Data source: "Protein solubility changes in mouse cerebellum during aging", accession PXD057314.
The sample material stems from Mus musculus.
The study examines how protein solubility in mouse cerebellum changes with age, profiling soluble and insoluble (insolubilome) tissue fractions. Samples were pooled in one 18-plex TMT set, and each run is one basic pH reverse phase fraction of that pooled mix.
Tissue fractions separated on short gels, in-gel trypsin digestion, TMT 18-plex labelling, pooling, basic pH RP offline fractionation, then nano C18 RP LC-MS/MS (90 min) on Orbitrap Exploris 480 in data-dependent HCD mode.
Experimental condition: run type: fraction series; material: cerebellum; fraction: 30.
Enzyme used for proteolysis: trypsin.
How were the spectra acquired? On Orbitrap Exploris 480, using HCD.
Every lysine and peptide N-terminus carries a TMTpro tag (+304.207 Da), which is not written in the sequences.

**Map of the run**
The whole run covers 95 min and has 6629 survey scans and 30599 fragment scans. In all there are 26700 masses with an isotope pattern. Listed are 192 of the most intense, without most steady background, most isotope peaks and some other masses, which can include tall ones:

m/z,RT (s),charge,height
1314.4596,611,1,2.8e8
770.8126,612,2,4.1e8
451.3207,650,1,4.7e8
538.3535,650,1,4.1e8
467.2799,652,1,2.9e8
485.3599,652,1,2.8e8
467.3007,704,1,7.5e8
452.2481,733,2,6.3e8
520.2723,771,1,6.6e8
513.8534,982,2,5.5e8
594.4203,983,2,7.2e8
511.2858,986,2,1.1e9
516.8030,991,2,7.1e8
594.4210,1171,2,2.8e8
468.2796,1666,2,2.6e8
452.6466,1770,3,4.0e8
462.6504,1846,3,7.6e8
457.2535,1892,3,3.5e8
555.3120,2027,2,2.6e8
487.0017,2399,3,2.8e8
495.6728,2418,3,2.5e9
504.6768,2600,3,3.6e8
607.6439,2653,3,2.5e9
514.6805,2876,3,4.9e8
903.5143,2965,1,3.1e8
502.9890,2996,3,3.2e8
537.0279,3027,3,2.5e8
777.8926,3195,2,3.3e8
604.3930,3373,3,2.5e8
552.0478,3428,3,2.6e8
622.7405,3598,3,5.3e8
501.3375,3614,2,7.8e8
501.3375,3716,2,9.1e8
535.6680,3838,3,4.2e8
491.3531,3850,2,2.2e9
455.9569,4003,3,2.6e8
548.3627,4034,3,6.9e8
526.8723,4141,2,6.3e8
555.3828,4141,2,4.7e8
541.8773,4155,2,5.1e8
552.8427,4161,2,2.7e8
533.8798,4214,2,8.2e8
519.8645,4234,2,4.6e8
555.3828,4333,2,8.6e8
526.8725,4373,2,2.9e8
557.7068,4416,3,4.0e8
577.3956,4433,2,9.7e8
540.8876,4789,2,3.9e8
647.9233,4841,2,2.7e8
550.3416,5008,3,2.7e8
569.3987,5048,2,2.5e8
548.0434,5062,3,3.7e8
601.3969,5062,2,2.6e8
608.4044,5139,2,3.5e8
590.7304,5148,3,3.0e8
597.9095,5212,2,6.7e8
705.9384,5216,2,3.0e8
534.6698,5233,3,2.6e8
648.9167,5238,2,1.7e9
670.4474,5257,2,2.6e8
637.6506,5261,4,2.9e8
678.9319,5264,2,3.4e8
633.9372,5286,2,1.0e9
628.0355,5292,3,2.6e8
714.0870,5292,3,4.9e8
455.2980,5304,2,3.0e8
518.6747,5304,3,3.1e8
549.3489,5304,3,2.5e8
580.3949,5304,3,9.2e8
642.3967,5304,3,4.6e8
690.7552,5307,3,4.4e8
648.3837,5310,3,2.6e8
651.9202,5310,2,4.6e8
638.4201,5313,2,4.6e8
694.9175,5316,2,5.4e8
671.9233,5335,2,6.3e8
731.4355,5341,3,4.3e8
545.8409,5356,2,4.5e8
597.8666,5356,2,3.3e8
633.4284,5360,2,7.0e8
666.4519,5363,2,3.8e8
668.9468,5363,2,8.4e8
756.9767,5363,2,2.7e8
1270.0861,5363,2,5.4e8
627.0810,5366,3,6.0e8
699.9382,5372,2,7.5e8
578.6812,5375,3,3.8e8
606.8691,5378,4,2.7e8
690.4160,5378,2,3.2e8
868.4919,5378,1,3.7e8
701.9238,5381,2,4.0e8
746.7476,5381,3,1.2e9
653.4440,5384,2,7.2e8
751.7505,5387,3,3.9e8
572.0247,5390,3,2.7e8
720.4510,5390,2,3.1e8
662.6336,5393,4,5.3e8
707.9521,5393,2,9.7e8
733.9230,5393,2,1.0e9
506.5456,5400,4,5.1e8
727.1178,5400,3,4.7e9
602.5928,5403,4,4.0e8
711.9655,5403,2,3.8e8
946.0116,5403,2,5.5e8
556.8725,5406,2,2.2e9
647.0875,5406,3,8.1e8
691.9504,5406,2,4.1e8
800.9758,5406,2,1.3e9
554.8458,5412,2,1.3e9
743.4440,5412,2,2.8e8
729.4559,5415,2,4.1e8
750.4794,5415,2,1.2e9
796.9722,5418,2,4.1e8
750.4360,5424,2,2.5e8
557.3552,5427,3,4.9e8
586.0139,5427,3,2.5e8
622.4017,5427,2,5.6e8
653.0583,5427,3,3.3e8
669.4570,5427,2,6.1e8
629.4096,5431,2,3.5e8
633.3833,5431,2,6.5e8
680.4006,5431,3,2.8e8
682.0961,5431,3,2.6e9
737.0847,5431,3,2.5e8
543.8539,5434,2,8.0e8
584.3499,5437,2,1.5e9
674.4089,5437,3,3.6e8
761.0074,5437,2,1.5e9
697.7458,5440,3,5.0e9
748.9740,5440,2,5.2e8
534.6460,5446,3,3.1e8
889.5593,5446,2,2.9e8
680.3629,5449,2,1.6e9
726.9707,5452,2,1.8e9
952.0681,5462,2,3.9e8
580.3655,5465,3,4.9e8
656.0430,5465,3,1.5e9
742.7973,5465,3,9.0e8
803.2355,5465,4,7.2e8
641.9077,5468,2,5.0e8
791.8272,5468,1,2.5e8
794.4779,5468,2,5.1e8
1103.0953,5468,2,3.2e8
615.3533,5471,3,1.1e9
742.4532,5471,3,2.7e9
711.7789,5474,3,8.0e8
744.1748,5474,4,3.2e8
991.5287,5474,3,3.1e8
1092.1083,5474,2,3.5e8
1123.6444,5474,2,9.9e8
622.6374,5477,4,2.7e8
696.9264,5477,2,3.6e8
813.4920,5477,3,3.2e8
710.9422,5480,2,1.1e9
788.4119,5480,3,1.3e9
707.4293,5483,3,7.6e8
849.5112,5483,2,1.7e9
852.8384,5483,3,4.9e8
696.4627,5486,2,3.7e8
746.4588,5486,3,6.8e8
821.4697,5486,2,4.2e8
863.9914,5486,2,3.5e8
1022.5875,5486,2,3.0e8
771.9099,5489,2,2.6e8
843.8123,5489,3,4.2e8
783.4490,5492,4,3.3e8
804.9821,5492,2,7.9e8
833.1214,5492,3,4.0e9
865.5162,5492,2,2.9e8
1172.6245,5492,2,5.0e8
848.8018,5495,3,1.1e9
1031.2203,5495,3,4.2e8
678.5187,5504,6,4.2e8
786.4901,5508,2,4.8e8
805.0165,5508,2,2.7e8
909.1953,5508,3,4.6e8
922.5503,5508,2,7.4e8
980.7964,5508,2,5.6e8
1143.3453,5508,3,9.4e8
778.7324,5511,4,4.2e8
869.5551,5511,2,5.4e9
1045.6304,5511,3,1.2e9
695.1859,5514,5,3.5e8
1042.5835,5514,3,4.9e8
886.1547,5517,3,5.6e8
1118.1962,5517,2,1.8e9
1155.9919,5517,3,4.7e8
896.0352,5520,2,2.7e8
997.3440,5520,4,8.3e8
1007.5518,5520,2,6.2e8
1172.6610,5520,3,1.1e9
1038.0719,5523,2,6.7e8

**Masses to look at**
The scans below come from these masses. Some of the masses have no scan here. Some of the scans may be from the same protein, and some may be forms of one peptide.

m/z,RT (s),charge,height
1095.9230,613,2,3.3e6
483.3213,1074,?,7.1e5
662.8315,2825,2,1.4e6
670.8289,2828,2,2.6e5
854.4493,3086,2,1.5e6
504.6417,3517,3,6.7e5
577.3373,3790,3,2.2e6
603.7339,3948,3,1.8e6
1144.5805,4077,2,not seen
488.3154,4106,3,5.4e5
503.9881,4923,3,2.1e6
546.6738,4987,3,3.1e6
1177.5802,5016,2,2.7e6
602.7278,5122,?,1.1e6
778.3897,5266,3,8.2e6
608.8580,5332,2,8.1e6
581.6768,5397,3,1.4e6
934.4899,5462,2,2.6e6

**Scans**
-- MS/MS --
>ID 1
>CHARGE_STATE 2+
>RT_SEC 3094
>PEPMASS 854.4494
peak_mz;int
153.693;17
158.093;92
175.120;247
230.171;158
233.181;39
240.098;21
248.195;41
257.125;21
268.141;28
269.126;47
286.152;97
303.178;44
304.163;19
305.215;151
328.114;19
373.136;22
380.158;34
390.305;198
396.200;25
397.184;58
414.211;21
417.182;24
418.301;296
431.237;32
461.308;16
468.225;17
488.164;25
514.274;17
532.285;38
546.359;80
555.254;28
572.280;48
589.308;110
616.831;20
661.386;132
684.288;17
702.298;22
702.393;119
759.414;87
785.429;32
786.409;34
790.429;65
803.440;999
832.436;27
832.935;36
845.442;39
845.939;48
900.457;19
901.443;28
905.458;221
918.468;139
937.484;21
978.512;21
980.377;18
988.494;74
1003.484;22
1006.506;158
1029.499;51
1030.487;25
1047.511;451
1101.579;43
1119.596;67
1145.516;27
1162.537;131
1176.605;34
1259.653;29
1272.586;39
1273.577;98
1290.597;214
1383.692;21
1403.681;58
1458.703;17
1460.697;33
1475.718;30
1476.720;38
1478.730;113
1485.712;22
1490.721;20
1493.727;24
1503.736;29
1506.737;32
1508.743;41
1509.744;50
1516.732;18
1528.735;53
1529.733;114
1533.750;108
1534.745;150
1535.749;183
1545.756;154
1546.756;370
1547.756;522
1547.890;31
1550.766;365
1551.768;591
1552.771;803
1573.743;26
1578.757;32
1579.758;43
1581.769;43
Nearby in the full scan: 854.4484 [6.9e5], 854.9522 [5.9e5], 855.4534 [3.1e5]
Rank 1: IQDEDTIGTQQR 0.99
Source protein: R3H domain containing 1 (R3hdm1, E9Q9Q2)
Marked peaks: 175.12: y1 | 303.18: y2 | 431.24: y3 | 532.29: y4 | 589.31: y5 | 702.39: y6 | 803.44: y7 | 918.47: y8 | 1047.51: y9 | 1162.54: y10 | 1290.60: y11 | 418.30: b1 | 546.36: b2 | 661.39: b3 | 790.43: b4 | 905.46: b5 | 1006.51: b6 | 1119.60: b7 | 1176.61: b8 | 158.09: y1-NH3 | 286.15: y2-NH3 | 414.21: y3-NH3 | 514.27: y4-H2O | 572.28: y5-NH3 | 785.43: y7-H2O | 786.41: y7-NH3 | 900.46: y8-H2O | 901.44: y8-NH3 | 1029.50: y9-H2O | 1030.49: y9-NH3 | 1145.52: y10-NH3 | 1272.59: y11-H2O | 1273.58: y11-NH3 | 988.49: b6-H2O | 1101.58: b7-H2O | 1259.65: b9-H2O | 390.31: a1 | 978.51: a6 | 845.44: parent-H2O++ | 845.94: parent-NH3++ | 257.13: internal QQ | 373.14: internal QDE | 488.16: internal QDED | 305.22: cleaved tag

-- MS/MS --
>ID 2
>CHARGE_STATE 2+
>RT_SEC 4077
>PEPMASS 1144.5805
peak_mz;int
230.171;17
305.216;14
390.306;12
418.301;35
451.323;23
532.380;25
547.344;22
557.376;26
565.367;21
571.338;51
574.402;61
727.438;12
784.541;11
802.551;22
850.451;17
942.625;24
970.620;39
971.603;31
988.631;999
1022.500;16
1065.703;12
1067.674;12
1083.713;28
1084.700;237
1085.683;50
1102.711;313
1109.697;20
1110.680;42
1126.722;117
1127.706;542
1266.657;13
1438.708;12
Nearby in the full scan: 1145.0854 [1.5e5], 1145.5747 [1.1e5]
Rank 1: LETSDGDEEGSAEVNK 0.90
Source protein: Transient receptor potential cation channel subfamily V member 2 (Trpv2, Q9WTR1)
Marked peaks: 451.32: y1 | 565.37: y2 | 1266.66: y9 | 1438.71: y11 | 418.30: b1 | 547.34: b2 | 850.45: b5 | 1022.50: b7 | 390.31: a1 | 305.22: cleaved tag

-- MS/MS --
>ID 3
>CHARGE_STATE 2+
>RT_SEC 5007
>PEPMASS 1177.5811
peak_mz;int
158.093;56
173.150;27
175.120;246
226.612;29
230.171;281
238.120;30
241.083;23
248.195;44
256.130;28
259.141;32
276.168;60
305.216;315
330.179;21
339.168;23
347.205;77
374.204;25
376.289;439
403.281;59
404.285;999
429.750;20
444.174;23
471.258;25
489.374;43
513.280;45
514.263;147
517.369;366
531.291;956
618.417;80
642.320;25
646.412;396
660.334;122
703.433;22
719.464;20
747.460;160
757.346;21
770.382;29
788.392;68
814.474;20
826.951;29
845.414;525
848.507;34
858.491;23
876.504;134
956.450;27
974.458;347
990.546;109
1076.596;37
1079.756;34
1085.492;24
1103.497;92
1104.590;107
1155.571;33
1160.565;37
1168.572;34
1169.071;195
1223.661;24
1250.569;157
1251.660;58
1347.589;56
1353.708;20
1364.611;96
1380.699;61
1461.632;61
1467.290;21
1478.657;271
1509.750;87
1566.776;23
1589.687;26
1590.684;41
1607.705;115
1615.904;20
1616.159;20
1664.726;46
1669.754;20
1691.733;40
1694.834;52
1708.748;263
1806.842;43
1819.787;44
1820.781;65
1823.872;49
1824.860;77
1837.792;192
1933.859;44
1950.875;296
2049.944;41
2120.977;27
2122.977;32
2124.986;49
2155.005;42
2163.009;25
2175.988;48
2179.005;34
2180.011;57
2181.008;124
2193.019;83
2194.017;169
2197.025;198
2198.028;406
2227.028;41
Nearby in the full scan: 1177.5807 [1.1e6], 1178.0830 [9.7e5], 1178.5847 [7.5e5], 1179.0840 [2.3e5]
Rank 1: VLETENNFEEGQEPSATR 0.99
Source protein: Microtubule-actin cross-linking factor 1, isoforms 1/2/3/4 (Macf1, Q9QXZ0)
Marked peaks: 175.12: y1 | 276.17: y2 | 347.21: y3 | 531.29: y5 | 660.33: y6 | 788.39: y7 | 845.41: y8 | 974.46: y9 | 1103.50: y10 | 1250.57: y11 | 1364.61: y12 | 1478.66: y13 | 1607.71: y14 | 1708.75: y15 | 1837.79: y16 | 1950.88: y17 | 404.29: b1 | 517.37: b2 | 646.41: b3 | 747.46: b4 | 876.50: b5 | 990.55: b6 | 1104.59: b7 | 1251.66: b8 | 1380.70: b9 | 1509.75: b10 | 1566.78: b11 | 1694.83: b12 | 1823.87: b13 | 158.09: y1-NH3 | 259.14: y2-NH3 | 330.18: y3-NH3 | 513.28: y5-H2O | 514.26: y5-NH3 | 642.32: y6-H2O | 770.38: y7-H2O | 956.45: y9-H2O | 1085.49: y10-H2O | 1347.59: y12-NH3 | 1461.63: y13-NH3 | 1589.69: y14-H2O | 1590.68: y14-NH3 | 1691.73: y15-NH3 | 1819.79: y16-H2O | 1933.86: y17-NH3 | 858.49: b5-H2O | 1806.84: b13-NH3 | 2163.01: b17-NH3 | 376.29: a1 | 489.37: a2 | 618.42: a3 | 719.46: a4 | 848.51: a5 | 1076.60: a7 | 1223.66: a8 | 1168.57: parent-H2O++ | 1169.07: parent-NH3++ | 238.12: internal PSA-H2O | 256.13: internal PSA | 444.17: internal EEGQ | 305.22: cleaved tag | 1820.78: y16-H2O 13C | 1824.86: b13 13C

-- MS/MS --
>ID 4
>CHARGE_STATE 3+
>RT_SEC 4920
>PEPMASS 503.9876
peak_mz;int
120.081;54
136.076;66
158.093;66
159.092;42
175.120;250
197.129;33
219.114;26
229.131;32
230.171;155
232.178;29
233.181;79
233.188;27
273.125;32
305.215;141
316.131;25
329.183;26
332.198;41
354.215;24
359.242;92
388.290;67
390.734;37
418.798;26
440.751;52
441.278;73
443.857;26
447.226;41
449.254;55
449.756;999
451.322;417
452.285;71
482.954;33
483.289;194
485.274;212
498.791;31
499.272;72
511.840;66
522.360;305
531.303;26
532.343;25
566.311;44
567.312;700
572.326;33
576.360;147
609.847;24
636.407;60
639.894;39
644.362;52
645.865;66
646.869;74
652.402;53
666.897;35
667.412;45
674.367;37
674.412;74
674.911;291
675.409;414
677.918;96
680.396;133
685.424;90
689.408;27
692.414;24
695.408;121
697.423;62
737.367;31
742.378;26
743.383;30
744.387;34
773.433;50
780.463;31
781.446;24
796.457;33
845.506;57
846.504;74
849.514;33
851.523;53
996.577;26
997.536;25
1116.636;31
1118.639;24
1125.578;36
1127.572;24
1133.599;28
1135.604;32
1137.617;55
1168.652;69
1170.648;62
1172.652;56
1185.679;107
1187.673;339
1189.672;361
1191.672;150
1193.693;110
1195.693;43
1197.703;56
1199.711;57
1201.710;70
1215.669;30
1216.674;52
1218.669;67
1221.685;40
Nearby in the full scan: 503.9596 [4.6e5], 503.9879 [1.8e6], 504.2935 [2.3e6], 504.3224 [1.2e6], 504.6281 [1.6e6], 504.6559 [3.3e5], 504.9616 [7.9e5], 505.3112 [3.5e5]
Rank 1: KVWELAR 0.90
Source protein: NAD-dependent protein deacylase sirtuin-6 (Sirt6, P59941)
Marked peaks: 175.12: y1 | 359.24: y3 | 674.37: y5 | 773.43: y6 | 418.80: b2++ | 511.84: b3++ | 576.36: b4++ | 158.09: y1-NH3 | 229.13: y2-NH3 | 159.09: immonium W | 305.22: cleaved tag

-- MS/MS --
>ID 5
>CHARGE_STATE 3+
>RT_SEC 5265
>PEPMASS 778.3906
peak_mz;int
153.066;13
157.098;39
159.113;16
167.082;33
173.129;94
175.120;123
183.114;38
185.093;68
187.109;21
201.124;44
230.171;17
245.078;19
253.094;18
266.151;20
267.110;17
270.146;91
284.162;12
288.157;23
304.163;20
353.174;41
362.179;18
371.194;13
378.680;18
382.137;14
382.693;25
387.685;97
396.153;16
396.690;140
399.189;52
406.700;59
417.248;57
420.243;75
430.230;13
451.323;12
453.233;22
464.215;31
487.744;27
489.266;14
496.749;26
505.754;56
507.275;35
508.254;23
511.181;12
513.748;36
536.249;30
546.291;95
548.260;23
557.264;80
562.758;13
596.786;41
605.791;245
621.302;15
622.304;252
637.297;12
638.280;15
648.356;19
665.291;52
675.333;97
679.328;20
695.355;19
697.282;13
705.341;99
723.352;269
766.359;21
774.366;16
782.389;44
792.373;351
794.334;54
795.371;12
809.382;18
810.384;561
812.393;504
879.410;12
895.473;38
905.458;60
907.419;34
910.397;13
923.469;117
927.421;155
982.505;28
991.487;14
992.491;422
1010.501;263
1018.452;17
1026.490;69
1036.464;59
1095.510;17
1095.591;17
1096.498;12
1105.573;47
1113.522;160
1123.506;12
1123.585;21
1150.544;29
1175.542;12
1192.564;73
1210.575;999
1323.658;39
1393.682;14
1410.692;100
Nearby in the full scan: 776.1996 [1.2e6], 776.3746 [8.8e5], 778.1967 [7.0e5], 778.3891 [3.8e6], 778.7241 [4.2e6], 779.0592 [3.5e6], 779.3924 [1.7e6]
Rank 1: DSDTSISIPSVDHEELER 0.99
Source protein: Isoform 12 of Potassium voltage-gated channel subfamily KQT member 2 (Kcnq2, Q9Z351-12) (or a close relative)
Marked peaks: 175.12: y1 | 304.16: y2 | 417.25: y3 | 546.29: y4 | 675.33: y5 | 812.39: y6 | 406.70: y6++ | 927.42: y7 | 464.22: y7++ | 1026.49: y8 | 513.75: y8++ | 1113.52: y9 | 557.26: y9++ | 1210.58: y10 | 605.79: y10++ | 1323.66: y11 | 1410.69: y12 | 420.24: b1 | 507.28: b2 | 622.30: b3 | 723.35: b4 | 810.38: b5 | 923.47: b6 | 1010.50: b7 | 1123.59: b8 | 795.37: y6-NH3 | 910.40: y7-NH3 | 1095.51: y9-H2O | 1096.50: y9-NH3 | 548.26: y9-H2O++ | 1192.56: y10-H2O | 596.79: y10-H2O++ | 489.27: b2-H2O | 705.34: b4-H2O | 792.37: b5-H2O | 905.46: b6-H2O | 992.49: b7-H2O | 1105.57: b8-H2O | 695.36: a4 | 782.39: a5 | 895.47: a6 | 982.51: a7 | 1095.59: a8 | 157.10: internal PS-CO | 159.11: internal SV-CO | 167.08: internal PS-H2O | 173.13: internal SI-CO | 183.11: internal SI-H2O | 185.09: internal PS | 187.11: internal SV | 201.12: internal SI | 253.09: internal DH | 266.15: internal PSV-H2O | 267.11: internal HE | 270.15: internal SIS-H2O | 284.16: internal PSV | 288.16: internal SIS | 382.14: internal DHE | 396.15: internal HEE | 399.19: internal PSVD | 511.18: internal DHEE | 536.25: internal PSVDH | 665.29: internal PSVDHE

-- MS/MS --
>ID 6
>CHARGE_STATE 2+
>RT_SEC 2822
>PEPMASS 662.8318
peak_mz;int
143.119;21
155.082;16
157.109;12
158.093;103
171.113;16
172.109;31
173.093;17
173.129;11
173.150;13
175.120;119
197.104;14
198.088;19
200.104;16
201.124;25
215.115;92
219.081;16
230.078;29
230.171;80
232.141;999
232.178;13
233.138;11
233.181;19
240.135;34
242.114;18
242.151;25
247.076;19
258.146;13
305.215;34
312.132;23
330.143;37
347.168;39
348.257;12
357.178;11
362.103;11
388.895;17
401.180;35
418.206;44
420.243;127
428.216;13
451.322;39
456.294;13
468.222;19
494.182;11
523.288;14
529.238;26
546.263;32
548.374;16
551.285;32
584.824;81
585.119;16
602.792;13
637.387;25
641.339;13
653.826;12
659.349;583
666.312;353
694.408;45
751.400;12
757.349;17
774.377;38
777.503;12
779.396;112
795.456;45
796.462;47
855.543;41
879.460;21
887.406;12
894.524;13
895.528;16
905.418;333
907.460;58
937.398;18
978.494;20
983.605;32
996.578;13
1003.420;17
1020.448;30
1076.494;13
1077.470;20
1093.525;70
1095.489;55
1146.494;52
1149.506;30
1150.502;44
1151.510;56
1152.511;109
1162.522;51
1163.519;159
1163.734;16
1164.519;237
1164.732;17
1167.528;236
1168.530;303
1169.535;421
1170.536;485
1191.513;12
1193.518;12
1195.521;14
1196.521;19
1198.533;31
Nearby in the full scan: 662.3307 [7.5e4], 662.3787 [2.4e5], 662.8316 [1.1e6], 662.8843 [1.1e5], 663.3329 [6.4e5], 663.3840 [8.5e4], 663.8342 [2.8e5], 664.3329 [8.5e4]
Rank 1: DMDLQADGR 0.99
Source protein: Thrombomodulin (Thbd, P15306)
Marked peaks: 175.12: y1 | 232.14: y2 | 347.17: y3 | 418.21: y4 | 546.26: y5 | 659.35: y6 | 774.38: y7 | 905.42: y8 | 420.24: b1 | 551.29: b2 | 666.31: b3 | 779.40: b4 | 907.46: b5 | 978.49: b6 | 1093.53: b7 | 157.11: y1-H2O | 158.09: y1-NH3 | 215.12: y2-NH3 | 330.14: y3-NH3 | 401.18: y4-NH3 | 529.24: y5-NH3 | 641.34: y6-H2O | 757.35: y7-NH3 | 887.41: y8-H2O | 1076.49: b7-NH3 | 523.29: a2 | 751.40: a4 | 879.46: a5 | 653.83: parent-H2O++ | 172.11: internal QA-CO | 200.10: internal QA | 219.08: internal MD-CO | 242.15: internal LQ | 247.08: internal MD | 357.18: internal DLQ | 428.22: internal DLQA | 305.22: cleaved tag

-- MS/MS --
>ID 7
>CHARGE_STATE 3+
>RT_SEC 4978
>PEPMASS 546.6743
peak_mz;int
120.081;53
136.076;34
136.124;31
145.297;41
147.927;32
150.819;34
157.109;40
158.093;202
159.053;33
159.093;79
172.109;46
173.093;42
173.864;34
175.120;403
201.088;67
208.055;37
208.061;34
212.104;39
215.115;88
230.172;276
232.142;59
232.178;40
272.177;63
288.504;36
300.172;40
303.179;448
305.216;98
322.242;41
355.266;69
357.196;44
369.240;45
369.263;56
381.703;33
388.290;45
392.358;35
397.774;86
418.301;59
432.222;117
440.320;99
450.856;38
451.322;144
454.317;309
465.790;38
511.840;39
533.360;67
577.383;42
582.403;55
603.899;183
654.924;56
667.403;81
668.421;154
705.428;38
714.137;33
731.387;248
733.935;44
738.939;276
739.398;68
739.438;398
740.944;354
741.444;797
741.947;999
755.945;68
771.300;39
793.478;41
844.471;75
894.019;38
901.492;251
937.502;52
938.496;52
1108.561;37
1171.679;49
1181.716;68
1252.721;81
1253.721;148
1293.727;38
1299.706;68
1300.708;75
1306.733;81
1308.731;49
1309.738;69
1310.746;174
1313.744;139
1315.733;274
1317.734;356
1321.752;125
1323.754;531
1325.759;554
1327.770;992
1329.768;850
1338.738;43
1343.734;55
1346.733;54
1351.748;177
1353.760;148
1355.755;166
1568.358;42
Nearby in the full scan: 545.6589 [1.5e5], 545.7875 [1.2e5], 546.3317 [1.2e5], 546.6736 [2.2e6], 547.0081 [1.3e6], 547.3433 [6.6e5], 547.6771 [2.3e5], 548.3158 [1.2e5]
Rank 1: KGIWLEAGR 0.99
Source protein: Talin-2 (Tln2, Q71LX4)
Marked peaks: 175.12: y1 | 232.14: y2 | 303.18: y3 | 432.22: y4 | 731.39: y6 | 844.47: y7 | 901.49: y8 | 369.26: b1++ | 397.77: b2++ | 454.32: b3++ | 603.90: b5++ | 668.42: b6++ | 157.11: y1-H2O | 158.09: y1-NH3 | 215.12: y2-NH3 | 357.20: y6-H2O++ | 159.09: immonium W | 305.22: cleaved tag

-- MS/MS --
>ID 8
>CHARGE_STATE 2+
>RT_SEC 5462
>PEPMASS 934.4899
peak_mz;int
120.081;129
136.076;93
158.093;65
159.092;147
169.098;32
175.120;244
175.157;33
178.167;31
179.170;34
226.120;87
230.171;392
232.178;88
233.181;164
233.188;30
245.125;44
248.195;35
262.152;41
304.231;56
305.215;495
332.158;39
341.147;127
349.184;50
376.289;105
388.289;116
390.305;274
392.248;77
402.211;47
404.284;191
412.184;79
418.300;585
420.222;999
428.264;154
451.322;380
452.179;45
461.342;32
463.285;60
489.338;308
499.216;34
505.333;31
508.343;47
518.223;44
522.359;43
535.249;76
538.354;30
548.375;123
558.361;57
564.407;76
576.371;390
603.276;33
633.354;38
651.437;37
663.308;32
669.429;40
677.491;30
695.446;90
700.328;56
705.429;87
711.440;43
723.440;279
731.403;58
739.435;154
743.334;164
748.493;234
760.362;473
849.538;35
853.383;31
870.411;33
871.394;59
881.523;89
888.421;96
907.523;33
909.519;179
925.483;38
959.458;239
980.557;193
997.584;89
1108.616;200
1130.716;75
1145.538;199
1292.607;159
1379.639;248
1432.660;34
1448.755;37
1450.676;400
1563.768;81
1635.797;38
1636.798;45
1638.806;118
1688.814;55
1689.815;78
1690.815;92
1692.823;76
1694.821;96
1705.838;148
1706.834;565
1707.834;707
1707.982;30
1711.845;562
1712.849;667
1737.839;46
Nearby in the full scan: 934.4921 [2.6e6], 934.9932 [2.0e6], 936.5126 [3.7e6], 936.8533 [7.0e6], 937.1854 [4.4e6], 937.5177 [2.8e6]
Rank 1: LASFWAQPQDASSR 0.99
Source protein: Acylglycerol kinase, mitochondrial (Agk, Q9ESW4)
Marked peaks: 175.12: y1 | 262.15: y2 | 349.18: y3 | 420.22: y4 | 535.25: y5 | 663.31: y6 | 760.36: y7 | 888.42: y8 | 959.46: y9 | 1145.54: y10 | 1292.61: y11 | 1379.64: y12 | 1450.68: y13 | 418.30: b1 | 489.34: b2 | 576.37: b3 | 723.44: b4 | 909.52: b5 | 980.56: b6 | 1108.62: b7 | 1448.76: b10 | 158.09: y1-NH3 | 245.13: y2-NH3 | 332.16: y3-NH3 | 402.21: y4-H2O | 518.22: y5-NH3 | 743.33: y7-NH3 | 870.41: y8-H2O | 871.39: y8-NH3 | 1432.66: y13-H2O | 558.36: b3-H2O | 705.43: b4-H2O | 390.31: a1 | 461.34: a2 | 548.38: a3 | 695.45: a4 | 881.52: a5 | 925.48: parent-H2O++ | 226.12: internal QP | 341.15: internal PQD | 412.18: internal PQDA | 499.22: internal PQDAS | 120.08: immonium F | 159.09: immonium W | 305.22: cleaved tag

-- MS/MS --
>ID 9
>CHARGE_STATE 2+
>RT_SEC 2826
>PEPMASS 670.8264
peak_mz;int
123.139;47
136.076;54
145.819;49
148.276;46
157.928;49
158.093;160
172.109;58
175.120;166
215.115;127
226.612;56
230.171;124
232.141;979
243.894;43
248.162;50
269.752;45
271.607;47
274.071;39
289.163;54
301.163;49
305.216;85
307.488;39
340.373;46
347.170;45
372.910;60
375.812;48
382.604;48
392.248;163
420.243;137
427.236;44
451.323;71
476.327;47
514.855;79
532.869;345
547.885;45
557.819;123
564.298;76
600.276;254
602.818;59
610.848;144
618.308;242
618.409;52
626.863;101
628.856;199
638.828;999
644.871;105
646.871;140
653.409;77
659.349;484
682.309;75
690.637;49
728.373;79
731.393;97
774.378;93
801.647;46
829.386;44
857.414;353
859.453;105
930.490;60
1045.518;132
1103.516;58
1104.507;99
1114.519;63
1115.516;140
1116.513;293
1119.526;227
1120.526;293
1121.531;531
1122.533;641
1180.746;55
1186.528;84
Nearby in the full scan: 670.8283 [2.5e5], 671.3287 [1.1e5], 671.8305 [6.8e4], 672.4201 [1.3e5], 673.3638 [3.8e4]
Compared with scan 6, the neutral mass is about 15.99 Da heavier. The peaks in common include that scan's b1, y1, y2, y3, y6 and y7. Moved by the same mass: scan 6's b3 to 682.31.
Rank 1: DM[+15.9949]DLQADGR 0.99
Source protein: Thrombomodulin (Thbd, P15306)
Marked peaks: 175.12: y1 | 232.14: y2 | 347.17: y3 | 659.35: y6 | 774.38: y7 | 420.24: b1 | 682.31: b3 | 158.09: y1-NH3 | 215.12: y2-NH3 | 857.41: y8-CH4SO | 618.31: b3-CH4SO | 731.39: b4-CH4SO | 859.45: b5-CH4SO | 930.49: b6-CH4SO | 1045.52: b7-CH4SO | 392.25: a1 | 638.83: parent-CH4SO++ | 305.22: cleaved tag

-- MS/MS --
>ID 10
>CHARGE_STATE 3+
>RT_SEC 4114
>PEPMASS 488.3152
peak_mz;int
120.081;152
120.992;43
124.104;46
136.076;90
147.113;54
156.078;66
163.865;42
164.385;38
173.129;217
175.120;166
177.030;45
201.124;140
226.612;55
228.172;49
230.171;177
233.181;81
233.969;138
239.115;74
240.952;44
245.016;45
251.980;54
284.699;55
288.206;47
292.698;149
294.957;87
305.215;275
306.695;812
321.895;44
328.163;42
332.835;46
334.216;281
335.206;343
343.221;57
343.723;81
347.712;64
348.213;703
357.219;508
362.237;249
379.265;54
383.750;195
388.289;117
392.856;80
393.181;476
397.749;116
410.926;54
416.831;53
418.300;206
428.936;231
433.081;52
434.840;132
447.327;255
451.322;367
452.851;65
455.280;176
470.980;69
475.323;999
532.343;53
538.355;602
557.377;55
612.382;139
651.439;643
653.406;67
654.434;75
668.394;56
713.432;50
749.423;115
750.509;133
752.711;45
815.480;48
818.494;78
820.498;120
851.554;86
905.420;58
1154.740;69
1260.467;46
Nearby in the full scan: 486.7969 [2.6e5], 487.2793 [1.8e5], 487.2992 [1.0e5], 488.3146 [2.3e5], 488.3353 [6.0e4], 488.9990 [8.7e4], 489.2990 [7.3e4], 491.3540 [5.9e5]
Rank 1: GLHTVLSK 0.99
Source protein: Mid1-interacting protein 1 (Mid1ip1, Q9CQ20)
Marked peaks: 451.32: y1 | 538.36: y2 | 651.44: y3 | 750.51: y4 | 851.55: y5 | 362.24: b1 | 475.32: b2 | 612.38: b3 | 306.70: b3++ | 713.43: b4 | 357.22: b4++ | 348.21: b4-H2O++ | 397.75: b5-H2O++ | 447.33: a2 | 173.13: internal TV-CO | 201.12: internal TV | 239.12: internal HT | 305.22: cleaved tag

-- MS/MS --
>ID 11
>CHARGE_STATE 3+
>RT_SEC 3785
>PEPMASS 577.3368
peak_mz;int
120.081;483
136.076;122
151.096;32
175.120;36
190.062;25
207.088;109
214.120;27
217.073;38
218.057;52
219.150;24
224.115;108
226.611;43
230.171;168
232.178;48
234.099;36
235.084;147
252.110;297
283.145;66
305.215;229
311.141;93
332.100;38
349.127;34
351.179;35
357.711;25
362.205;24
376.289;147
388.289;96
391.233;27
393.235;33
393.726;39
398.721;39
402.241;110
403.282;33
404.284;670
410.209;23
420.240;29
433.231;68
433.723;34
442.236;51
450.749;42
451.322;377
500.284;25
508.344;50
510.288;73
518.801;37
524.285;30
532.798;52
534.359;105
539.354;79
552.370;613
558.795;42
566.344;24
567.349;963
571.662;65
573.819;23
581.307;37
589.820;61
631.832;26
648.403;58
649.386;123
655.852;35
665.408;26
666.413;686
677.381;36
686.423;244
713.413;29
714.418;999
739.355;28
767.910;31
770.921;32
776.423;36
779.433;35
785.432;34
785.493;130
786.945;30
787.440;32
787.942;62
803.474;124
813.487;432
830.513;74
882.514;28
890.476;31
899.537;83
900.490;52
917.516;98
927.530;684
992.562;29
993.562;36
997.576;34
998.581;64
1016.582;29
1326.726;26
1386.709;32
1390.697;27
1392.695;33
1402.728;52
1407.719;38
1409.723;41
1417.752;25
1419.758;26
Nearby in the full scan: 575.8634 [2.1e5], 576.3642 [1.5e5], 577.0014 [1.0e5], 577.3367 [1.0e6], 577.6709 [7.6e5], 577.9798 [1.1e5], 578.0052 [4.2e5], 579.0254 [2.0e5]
Rank 1: VYFVNHNTK 0.99
Source protein: NEDD4-like E3 ubiquitin-protein ligase WWP1 (Wwp1, Q8BZZ3)
Marked peaks: 451.32: y1 | 552.37: y2 | 666.41: y3 | 803.47: y4 | 402.24: y4++ | 917.52: y5 | 1016.58: y6 | 1326.73: y8 | 404.28: b1 | 567.35: b2 | 714.42: b3 | 813.49: b4 | 927.53: b5 | 532.80: b6++ | 589.82: b7++ | 534.36: y2-H2O | 648.40: y3-H2O | 649.39: y3-NH3 | 393.24: y4-H2O++ | 393.73: y4-NH3++ | 900.49: y5-NH3 | 450.75: y5-NH3++ | 998.58: y6-H2O | 500.28: y6-NH3++ | 573.82: y7-NH3++ | 524.29: b6-NH3++ | 581.31: b7-NH3++ | 631.83: b8-NH3++ | 376.29: a1 | 539.35: a2 | 686.42: a3 | 785.49: a4 | 899.54: a5 | 571.66: parent-NH3+++ | 214.12: internal VN | 224.12: internal NH-CO | 252.11: internal NH | 283.15: internal YF-CO | 311.14: internal YF | 351.18: internal VNH | 410.21: internal YFV | 120.08: immonium F | 136.08: immonium Y | 305.22: cleaved tag

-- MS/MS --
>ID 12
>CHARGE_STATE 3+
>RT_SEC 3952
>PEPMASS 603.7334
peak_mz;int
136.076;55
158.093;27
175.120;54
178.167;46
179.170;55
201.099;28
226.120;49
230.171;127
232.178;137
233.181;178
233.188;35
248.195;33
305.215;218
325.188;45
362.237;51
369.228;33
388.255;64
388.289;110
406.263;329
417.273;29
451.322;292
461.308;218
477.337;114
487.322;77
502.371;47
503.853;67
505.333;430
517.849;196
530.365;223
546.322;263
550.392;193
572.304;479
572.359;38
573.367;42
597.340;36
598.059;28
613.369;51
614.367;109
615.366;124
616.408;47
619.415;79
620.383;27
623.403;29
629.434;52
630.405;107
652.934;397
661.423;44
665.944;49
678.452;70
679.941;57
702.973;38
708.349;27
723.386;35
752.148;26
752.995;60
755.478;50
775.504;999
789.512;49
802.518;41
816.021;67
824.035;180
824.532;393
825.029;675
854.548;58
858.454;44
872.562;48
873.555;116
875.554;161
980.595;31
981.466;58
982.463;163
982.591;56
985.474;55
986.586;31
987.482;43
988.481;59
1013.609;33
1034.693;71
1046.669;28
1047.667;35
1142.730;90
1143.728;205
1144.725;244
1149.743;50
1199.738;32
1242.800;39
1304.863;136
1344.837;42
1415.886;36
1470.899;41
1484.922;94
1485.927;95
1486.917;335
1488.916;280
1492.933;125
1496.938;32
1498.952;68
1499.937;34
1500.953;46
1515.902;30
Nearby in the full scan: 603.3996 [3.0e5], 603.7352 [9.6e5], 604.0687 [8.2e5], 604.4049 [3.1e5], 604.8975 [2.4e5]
Rank 1: TVPKPQVK 0.99
Source protein: Chromodomain-helicase-DNA-binding protein 2 (Chd2, E9PZM4)
Marked peaks: 451.32: y1 | 550.39: y2 | 678.45: y3 | 775.50: y4 | 388.26: y4++ | 1304.86: y6 | 652.93: y6++ | 406.26: b1 | 505.33: b2 | 1034.69: b4 | 517.85: b4++ | 630.41: b6++ | 679.94: b7++ | 661.42: y3-NH3 | 487.32: b2-H2O | 477.34: a2 | 598.06: parent-NH3+++ | 325.19: internal PQV | 629.43: internal VPK | 755.48: internal PKPQ | 854.55: internal PKPQV | 305.22: cleaved tag

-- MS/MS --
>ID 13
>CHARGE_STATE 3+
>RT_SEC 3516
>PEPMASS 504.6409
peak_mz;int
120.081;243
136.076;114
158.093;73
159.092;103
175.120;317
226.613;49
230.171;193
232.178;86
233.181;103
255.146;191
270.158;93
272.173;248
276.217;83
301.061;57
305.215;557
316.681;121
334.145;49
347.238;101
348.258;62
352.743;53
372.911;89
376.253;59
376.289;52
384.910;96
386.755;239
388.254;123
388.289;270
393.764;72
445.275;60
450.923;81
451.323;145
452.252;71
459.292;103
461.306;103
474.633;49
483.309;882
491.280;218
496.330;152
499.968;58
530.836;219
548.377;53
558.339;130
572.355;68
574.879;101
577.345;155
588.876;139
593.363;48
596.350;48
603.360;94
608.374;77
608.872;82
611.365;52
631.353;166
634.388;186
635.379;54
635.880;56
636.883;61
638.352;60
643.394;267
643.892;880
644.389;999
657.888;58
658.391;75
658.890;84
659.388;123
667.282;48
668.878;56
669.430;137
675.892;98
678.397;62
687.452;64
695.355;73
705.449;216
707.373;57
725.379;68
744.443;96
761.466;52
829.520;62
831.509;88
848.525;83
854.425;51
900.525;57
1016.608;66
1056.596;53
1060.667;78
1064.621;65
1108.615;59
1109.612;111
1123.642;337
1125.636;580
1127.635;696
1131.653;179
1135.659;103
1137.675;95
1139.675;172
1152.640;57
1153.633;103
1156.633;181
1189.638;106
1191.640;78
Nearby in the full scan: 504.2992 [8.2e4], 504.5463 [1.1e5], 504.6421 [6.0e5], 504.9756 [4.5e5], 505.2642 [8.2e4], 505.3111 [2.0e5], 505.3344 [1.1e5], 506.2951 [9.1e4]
Rank 1: M[+15.9949]GWIKPR 0.90
Source protein: Ribosome biogenesis protein BOP1 (Bop1, P97452)
Marked peaks: 175.12: y1 | 272.17: y2 | 352.74: y3++ | 1060.67: y6 | 530.84: y6++ | 452.25: b1 | 695.36: b3 | 158.09: y1-NH3 | 255.15: y2-NH3 | 687.45: y3-NH3 | 445.28: b2-CH4SO | 631.35: b3-CH4SO | 744.44: b4-CH4SO | 483.31: parent-CH4SO+++ | 159.09: immonium W | 305.22: cleaved tag

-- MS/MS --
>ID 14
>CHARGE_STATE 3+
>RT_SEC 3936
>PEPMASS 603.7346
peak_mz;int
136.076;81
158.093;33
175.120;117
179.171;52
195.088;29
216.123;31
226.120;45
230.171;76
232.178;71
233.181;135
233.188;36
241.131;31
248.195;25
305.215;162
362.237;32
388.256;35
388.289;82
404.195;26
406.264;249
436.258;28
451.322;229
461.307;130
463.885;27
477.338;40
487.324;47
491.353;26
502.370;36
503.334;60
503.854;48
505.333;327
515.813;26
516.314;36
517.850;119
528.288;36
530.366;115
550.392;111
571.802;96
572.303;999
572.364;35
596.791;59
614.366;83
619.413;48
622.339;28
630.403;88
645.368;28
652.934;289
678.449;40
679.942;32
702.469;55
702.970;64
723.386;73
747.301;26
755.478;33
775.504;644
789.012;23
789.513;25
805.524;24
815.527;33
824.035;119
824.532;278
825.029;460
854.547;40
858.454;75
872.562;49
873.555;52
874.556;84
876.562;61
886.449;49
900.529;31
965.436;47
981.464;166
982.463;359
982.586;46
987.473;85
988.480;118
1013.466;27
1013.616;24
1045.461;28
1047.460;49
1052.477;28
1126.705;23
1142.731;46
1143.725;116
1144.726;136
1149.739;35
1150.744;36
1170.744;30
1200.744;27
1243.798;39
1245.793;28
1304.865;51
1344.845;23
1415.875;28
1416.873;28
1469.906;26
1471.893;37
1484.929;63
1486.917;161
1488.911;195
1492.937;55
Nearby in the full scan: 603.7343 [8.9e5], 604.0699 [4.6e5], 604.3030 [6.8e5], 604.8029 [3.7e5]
Same precursor as scan 12 and at about the same time. Recurring here: that scan's b7++, y1, y2, y3, y4, y4++, y6 and y6++.
Rank 1: TVPKPQVK 0.99
Source protein: Chromodomain-helicase-DNA-binding protein 2 (Chd2, E9PZM4)
Marked peaks: 451.32: y1 | 550.39: y2 | 678.45: y3 | 775.50: y4 | 388.26: y4++ | 1304.87: y6 | 652.93: y6++ | 702.47: y7++ | 406.26: b1 | 505.33: b2 | 517.85: b4++ | 630.40: b6++ | 679.94: b7++ | 487.32: b2-H2O | 477.34: a2 | 755.48: internal PKPQ | 854.55: internal PKPQV | 305.22: cleaved tag | 702.97: y7++ 13C

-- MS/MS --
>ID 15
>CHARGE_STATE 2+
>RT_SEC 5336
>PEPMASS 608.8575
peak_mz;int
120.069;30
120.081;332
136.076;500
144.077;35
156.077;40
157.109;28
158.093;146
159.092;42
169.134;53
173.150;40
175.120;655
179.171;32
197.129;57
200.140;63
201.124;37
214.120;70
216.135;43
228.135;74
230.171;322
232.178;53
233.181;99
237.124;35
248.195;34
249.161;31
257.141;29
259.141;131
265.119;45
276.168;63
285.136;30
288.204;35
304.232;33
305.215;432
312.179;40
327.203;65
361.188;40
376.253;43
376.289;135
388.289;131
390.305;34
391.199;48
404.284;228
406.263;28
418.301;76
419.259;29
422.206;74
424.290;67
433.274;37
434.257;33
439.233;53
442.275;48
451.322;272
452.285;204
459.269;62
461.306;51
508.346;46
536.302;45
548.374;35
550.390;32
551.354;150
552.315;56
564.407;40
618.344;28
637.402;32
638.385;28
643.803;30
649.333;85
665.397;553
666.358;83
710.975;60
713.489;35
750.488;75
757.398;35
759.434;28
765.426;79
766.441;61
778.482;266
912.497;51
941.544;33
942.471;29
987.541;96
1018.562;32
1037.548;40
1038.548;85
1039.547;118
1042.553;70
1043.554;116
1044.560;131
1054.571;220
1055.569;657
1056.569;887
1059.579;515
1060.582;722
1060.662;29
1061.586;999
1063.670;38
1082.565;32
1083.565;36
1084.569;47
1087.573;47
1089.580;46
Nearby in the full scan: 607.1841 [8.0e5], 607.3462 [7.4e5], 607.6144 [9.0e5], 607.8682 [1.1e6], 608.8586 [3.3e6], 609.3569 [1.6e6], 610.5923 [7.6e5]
Rank 1: FVNLYTR 0.99
Source protein: Activating signal cointegrator 1 (Trip4, Q9QXN3)
Marked peaks: 175.12: y1 | 276.17: y2 | 439.23: y3 | 552.32: y4 | 666.36: y5 | 765.43: y6 | 452.29: b1 | 551.35: b2 | 665.40: b3 | 778.48: b4 | 941.54: b5 | 157.11: y1-H2O | 158.09: y1-NH3 | 259.14: y2-NH3 | 422.21: y3-NH3 | 649.33: y5-NH3 | 424.29: a1 | 637.40: a3 | 750.49: a4 | 327.20: internal VNL | 391.20: internal NLY | 120.08: immonium F | 136.08: immonium Y | 305.22: cleaved tag

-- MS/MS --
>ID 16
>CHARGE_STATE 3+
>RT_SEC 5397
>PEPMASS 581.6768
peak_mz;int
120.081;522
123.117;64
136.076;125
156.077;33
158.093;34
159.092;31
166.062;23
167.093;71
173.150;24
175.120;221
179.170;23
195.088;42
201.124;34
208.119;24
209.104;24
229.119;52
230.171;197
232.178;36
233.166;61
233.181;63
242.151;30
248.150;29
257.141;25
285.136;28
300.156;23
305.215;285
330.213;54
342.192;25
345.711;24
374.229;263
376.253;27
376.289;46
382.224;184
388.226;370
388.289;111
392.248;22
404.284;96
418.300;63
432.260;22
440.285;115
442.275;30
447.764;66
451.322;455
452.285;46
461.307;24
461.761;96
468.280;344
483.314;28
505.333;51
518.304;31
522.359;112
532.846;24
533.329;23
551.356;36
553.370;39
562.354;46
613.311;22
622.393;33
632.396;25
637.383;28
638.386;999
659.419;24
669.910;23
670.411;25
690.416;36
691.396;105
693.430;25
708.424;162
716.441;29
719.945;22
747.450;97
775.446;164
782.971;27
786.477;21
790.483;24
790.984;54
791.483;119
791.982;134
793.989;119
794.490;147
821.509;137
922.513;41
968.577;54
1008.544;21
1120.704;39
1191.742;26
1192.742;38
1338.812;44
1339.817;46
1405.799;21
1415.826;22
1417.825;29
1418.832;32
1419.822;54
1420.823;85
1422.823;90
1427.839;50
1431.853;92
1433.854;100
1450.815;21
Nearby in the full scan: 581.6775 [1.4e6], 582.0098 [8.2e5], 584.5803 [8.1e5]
Rank 1: YLGHFLQEK 0.99
Source protein: Autophagy-related protein 2 homolog B (Atg2b, Q80XK6)
Marked peaks: 451.32: y1 | 708.42: y3 | 821.51: y4 | 968.58: y5 | 468.28: b1 | 638.39: b3 | 775.45: b4 | 388.23: b4++ | 922.51: b5 | 461.76: b5++ | 518.30: b6++ | 562.35: y2-H2O | 690.42: y3-H2O | 691.40: y3-NH3 | 345.71: y3-H2O++ | 440.29: a1 | 553.37: a2 | 747.45: a4 | 167.09: internal GH-CO | 195.09: internal GH | 242.15: internal LQ | 257.14: internal HF-CO | 285.14: internal HF | 120.08: immonium F | 136.08: immonium Y | 305.22: cleaved tag

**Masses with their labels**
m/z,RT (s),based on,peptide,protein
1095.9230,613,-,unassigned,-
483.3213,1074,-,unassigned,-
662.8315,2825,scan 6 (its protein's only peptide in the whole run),DMDLQADGR,Thbd (rests on one peptide)
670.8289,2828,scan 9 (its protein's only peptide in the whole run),DM[+15.9949]DLQADGR,Thbd (rests on one peptide)
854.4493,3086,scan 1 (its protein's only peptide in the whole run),IQDEDTIGTQQR,R3hdm1 (rests on one peptide)
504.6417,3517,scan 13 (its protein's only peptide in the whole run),M[+15.9949]GWIKPR,Bop1 (rests on one peptide)
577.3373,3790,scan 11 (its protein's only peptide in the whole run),VYFVNHNTK,Wwp1 (rests on one peptide)
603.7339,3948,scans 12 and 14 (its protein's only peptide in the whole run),TVPKPQVK,Chd2 (rests on one peptide)
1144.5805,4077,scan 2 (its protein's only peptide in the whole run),LETSDGDEEGSAEVNK,Trpv2 (rests on one peptide)
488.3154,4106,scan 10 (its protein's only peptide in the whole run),GLHTVLSK,Mid1ip1 (rests on one peptide)
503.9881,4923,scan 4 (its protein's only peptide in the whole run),KVWELAR,Sirt6 (rests on one peptide)
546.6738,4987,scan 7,KGIWLEAGR,Tln2
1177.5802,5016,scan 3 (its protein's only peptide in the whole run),VLETENNFEEGQEPSATR,Macf1 (rests on one peptide)
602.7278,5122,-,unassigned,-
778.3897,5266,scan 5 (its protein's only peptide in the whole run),DSDTSISIPSVDHEELER,Kcnq2 (or a close relative) (rests on one peptide)
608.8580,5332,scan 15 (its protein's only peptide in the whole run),FVNLYTR,Trip4 (rests on one peptide)
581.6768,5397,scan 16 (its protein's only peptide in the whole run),YLGHFLQEK,Atg2b (rests on one peptide)
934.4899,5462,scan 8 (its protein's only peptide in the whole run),LASFWAQPQDASSR,Agk (rests on one peptide)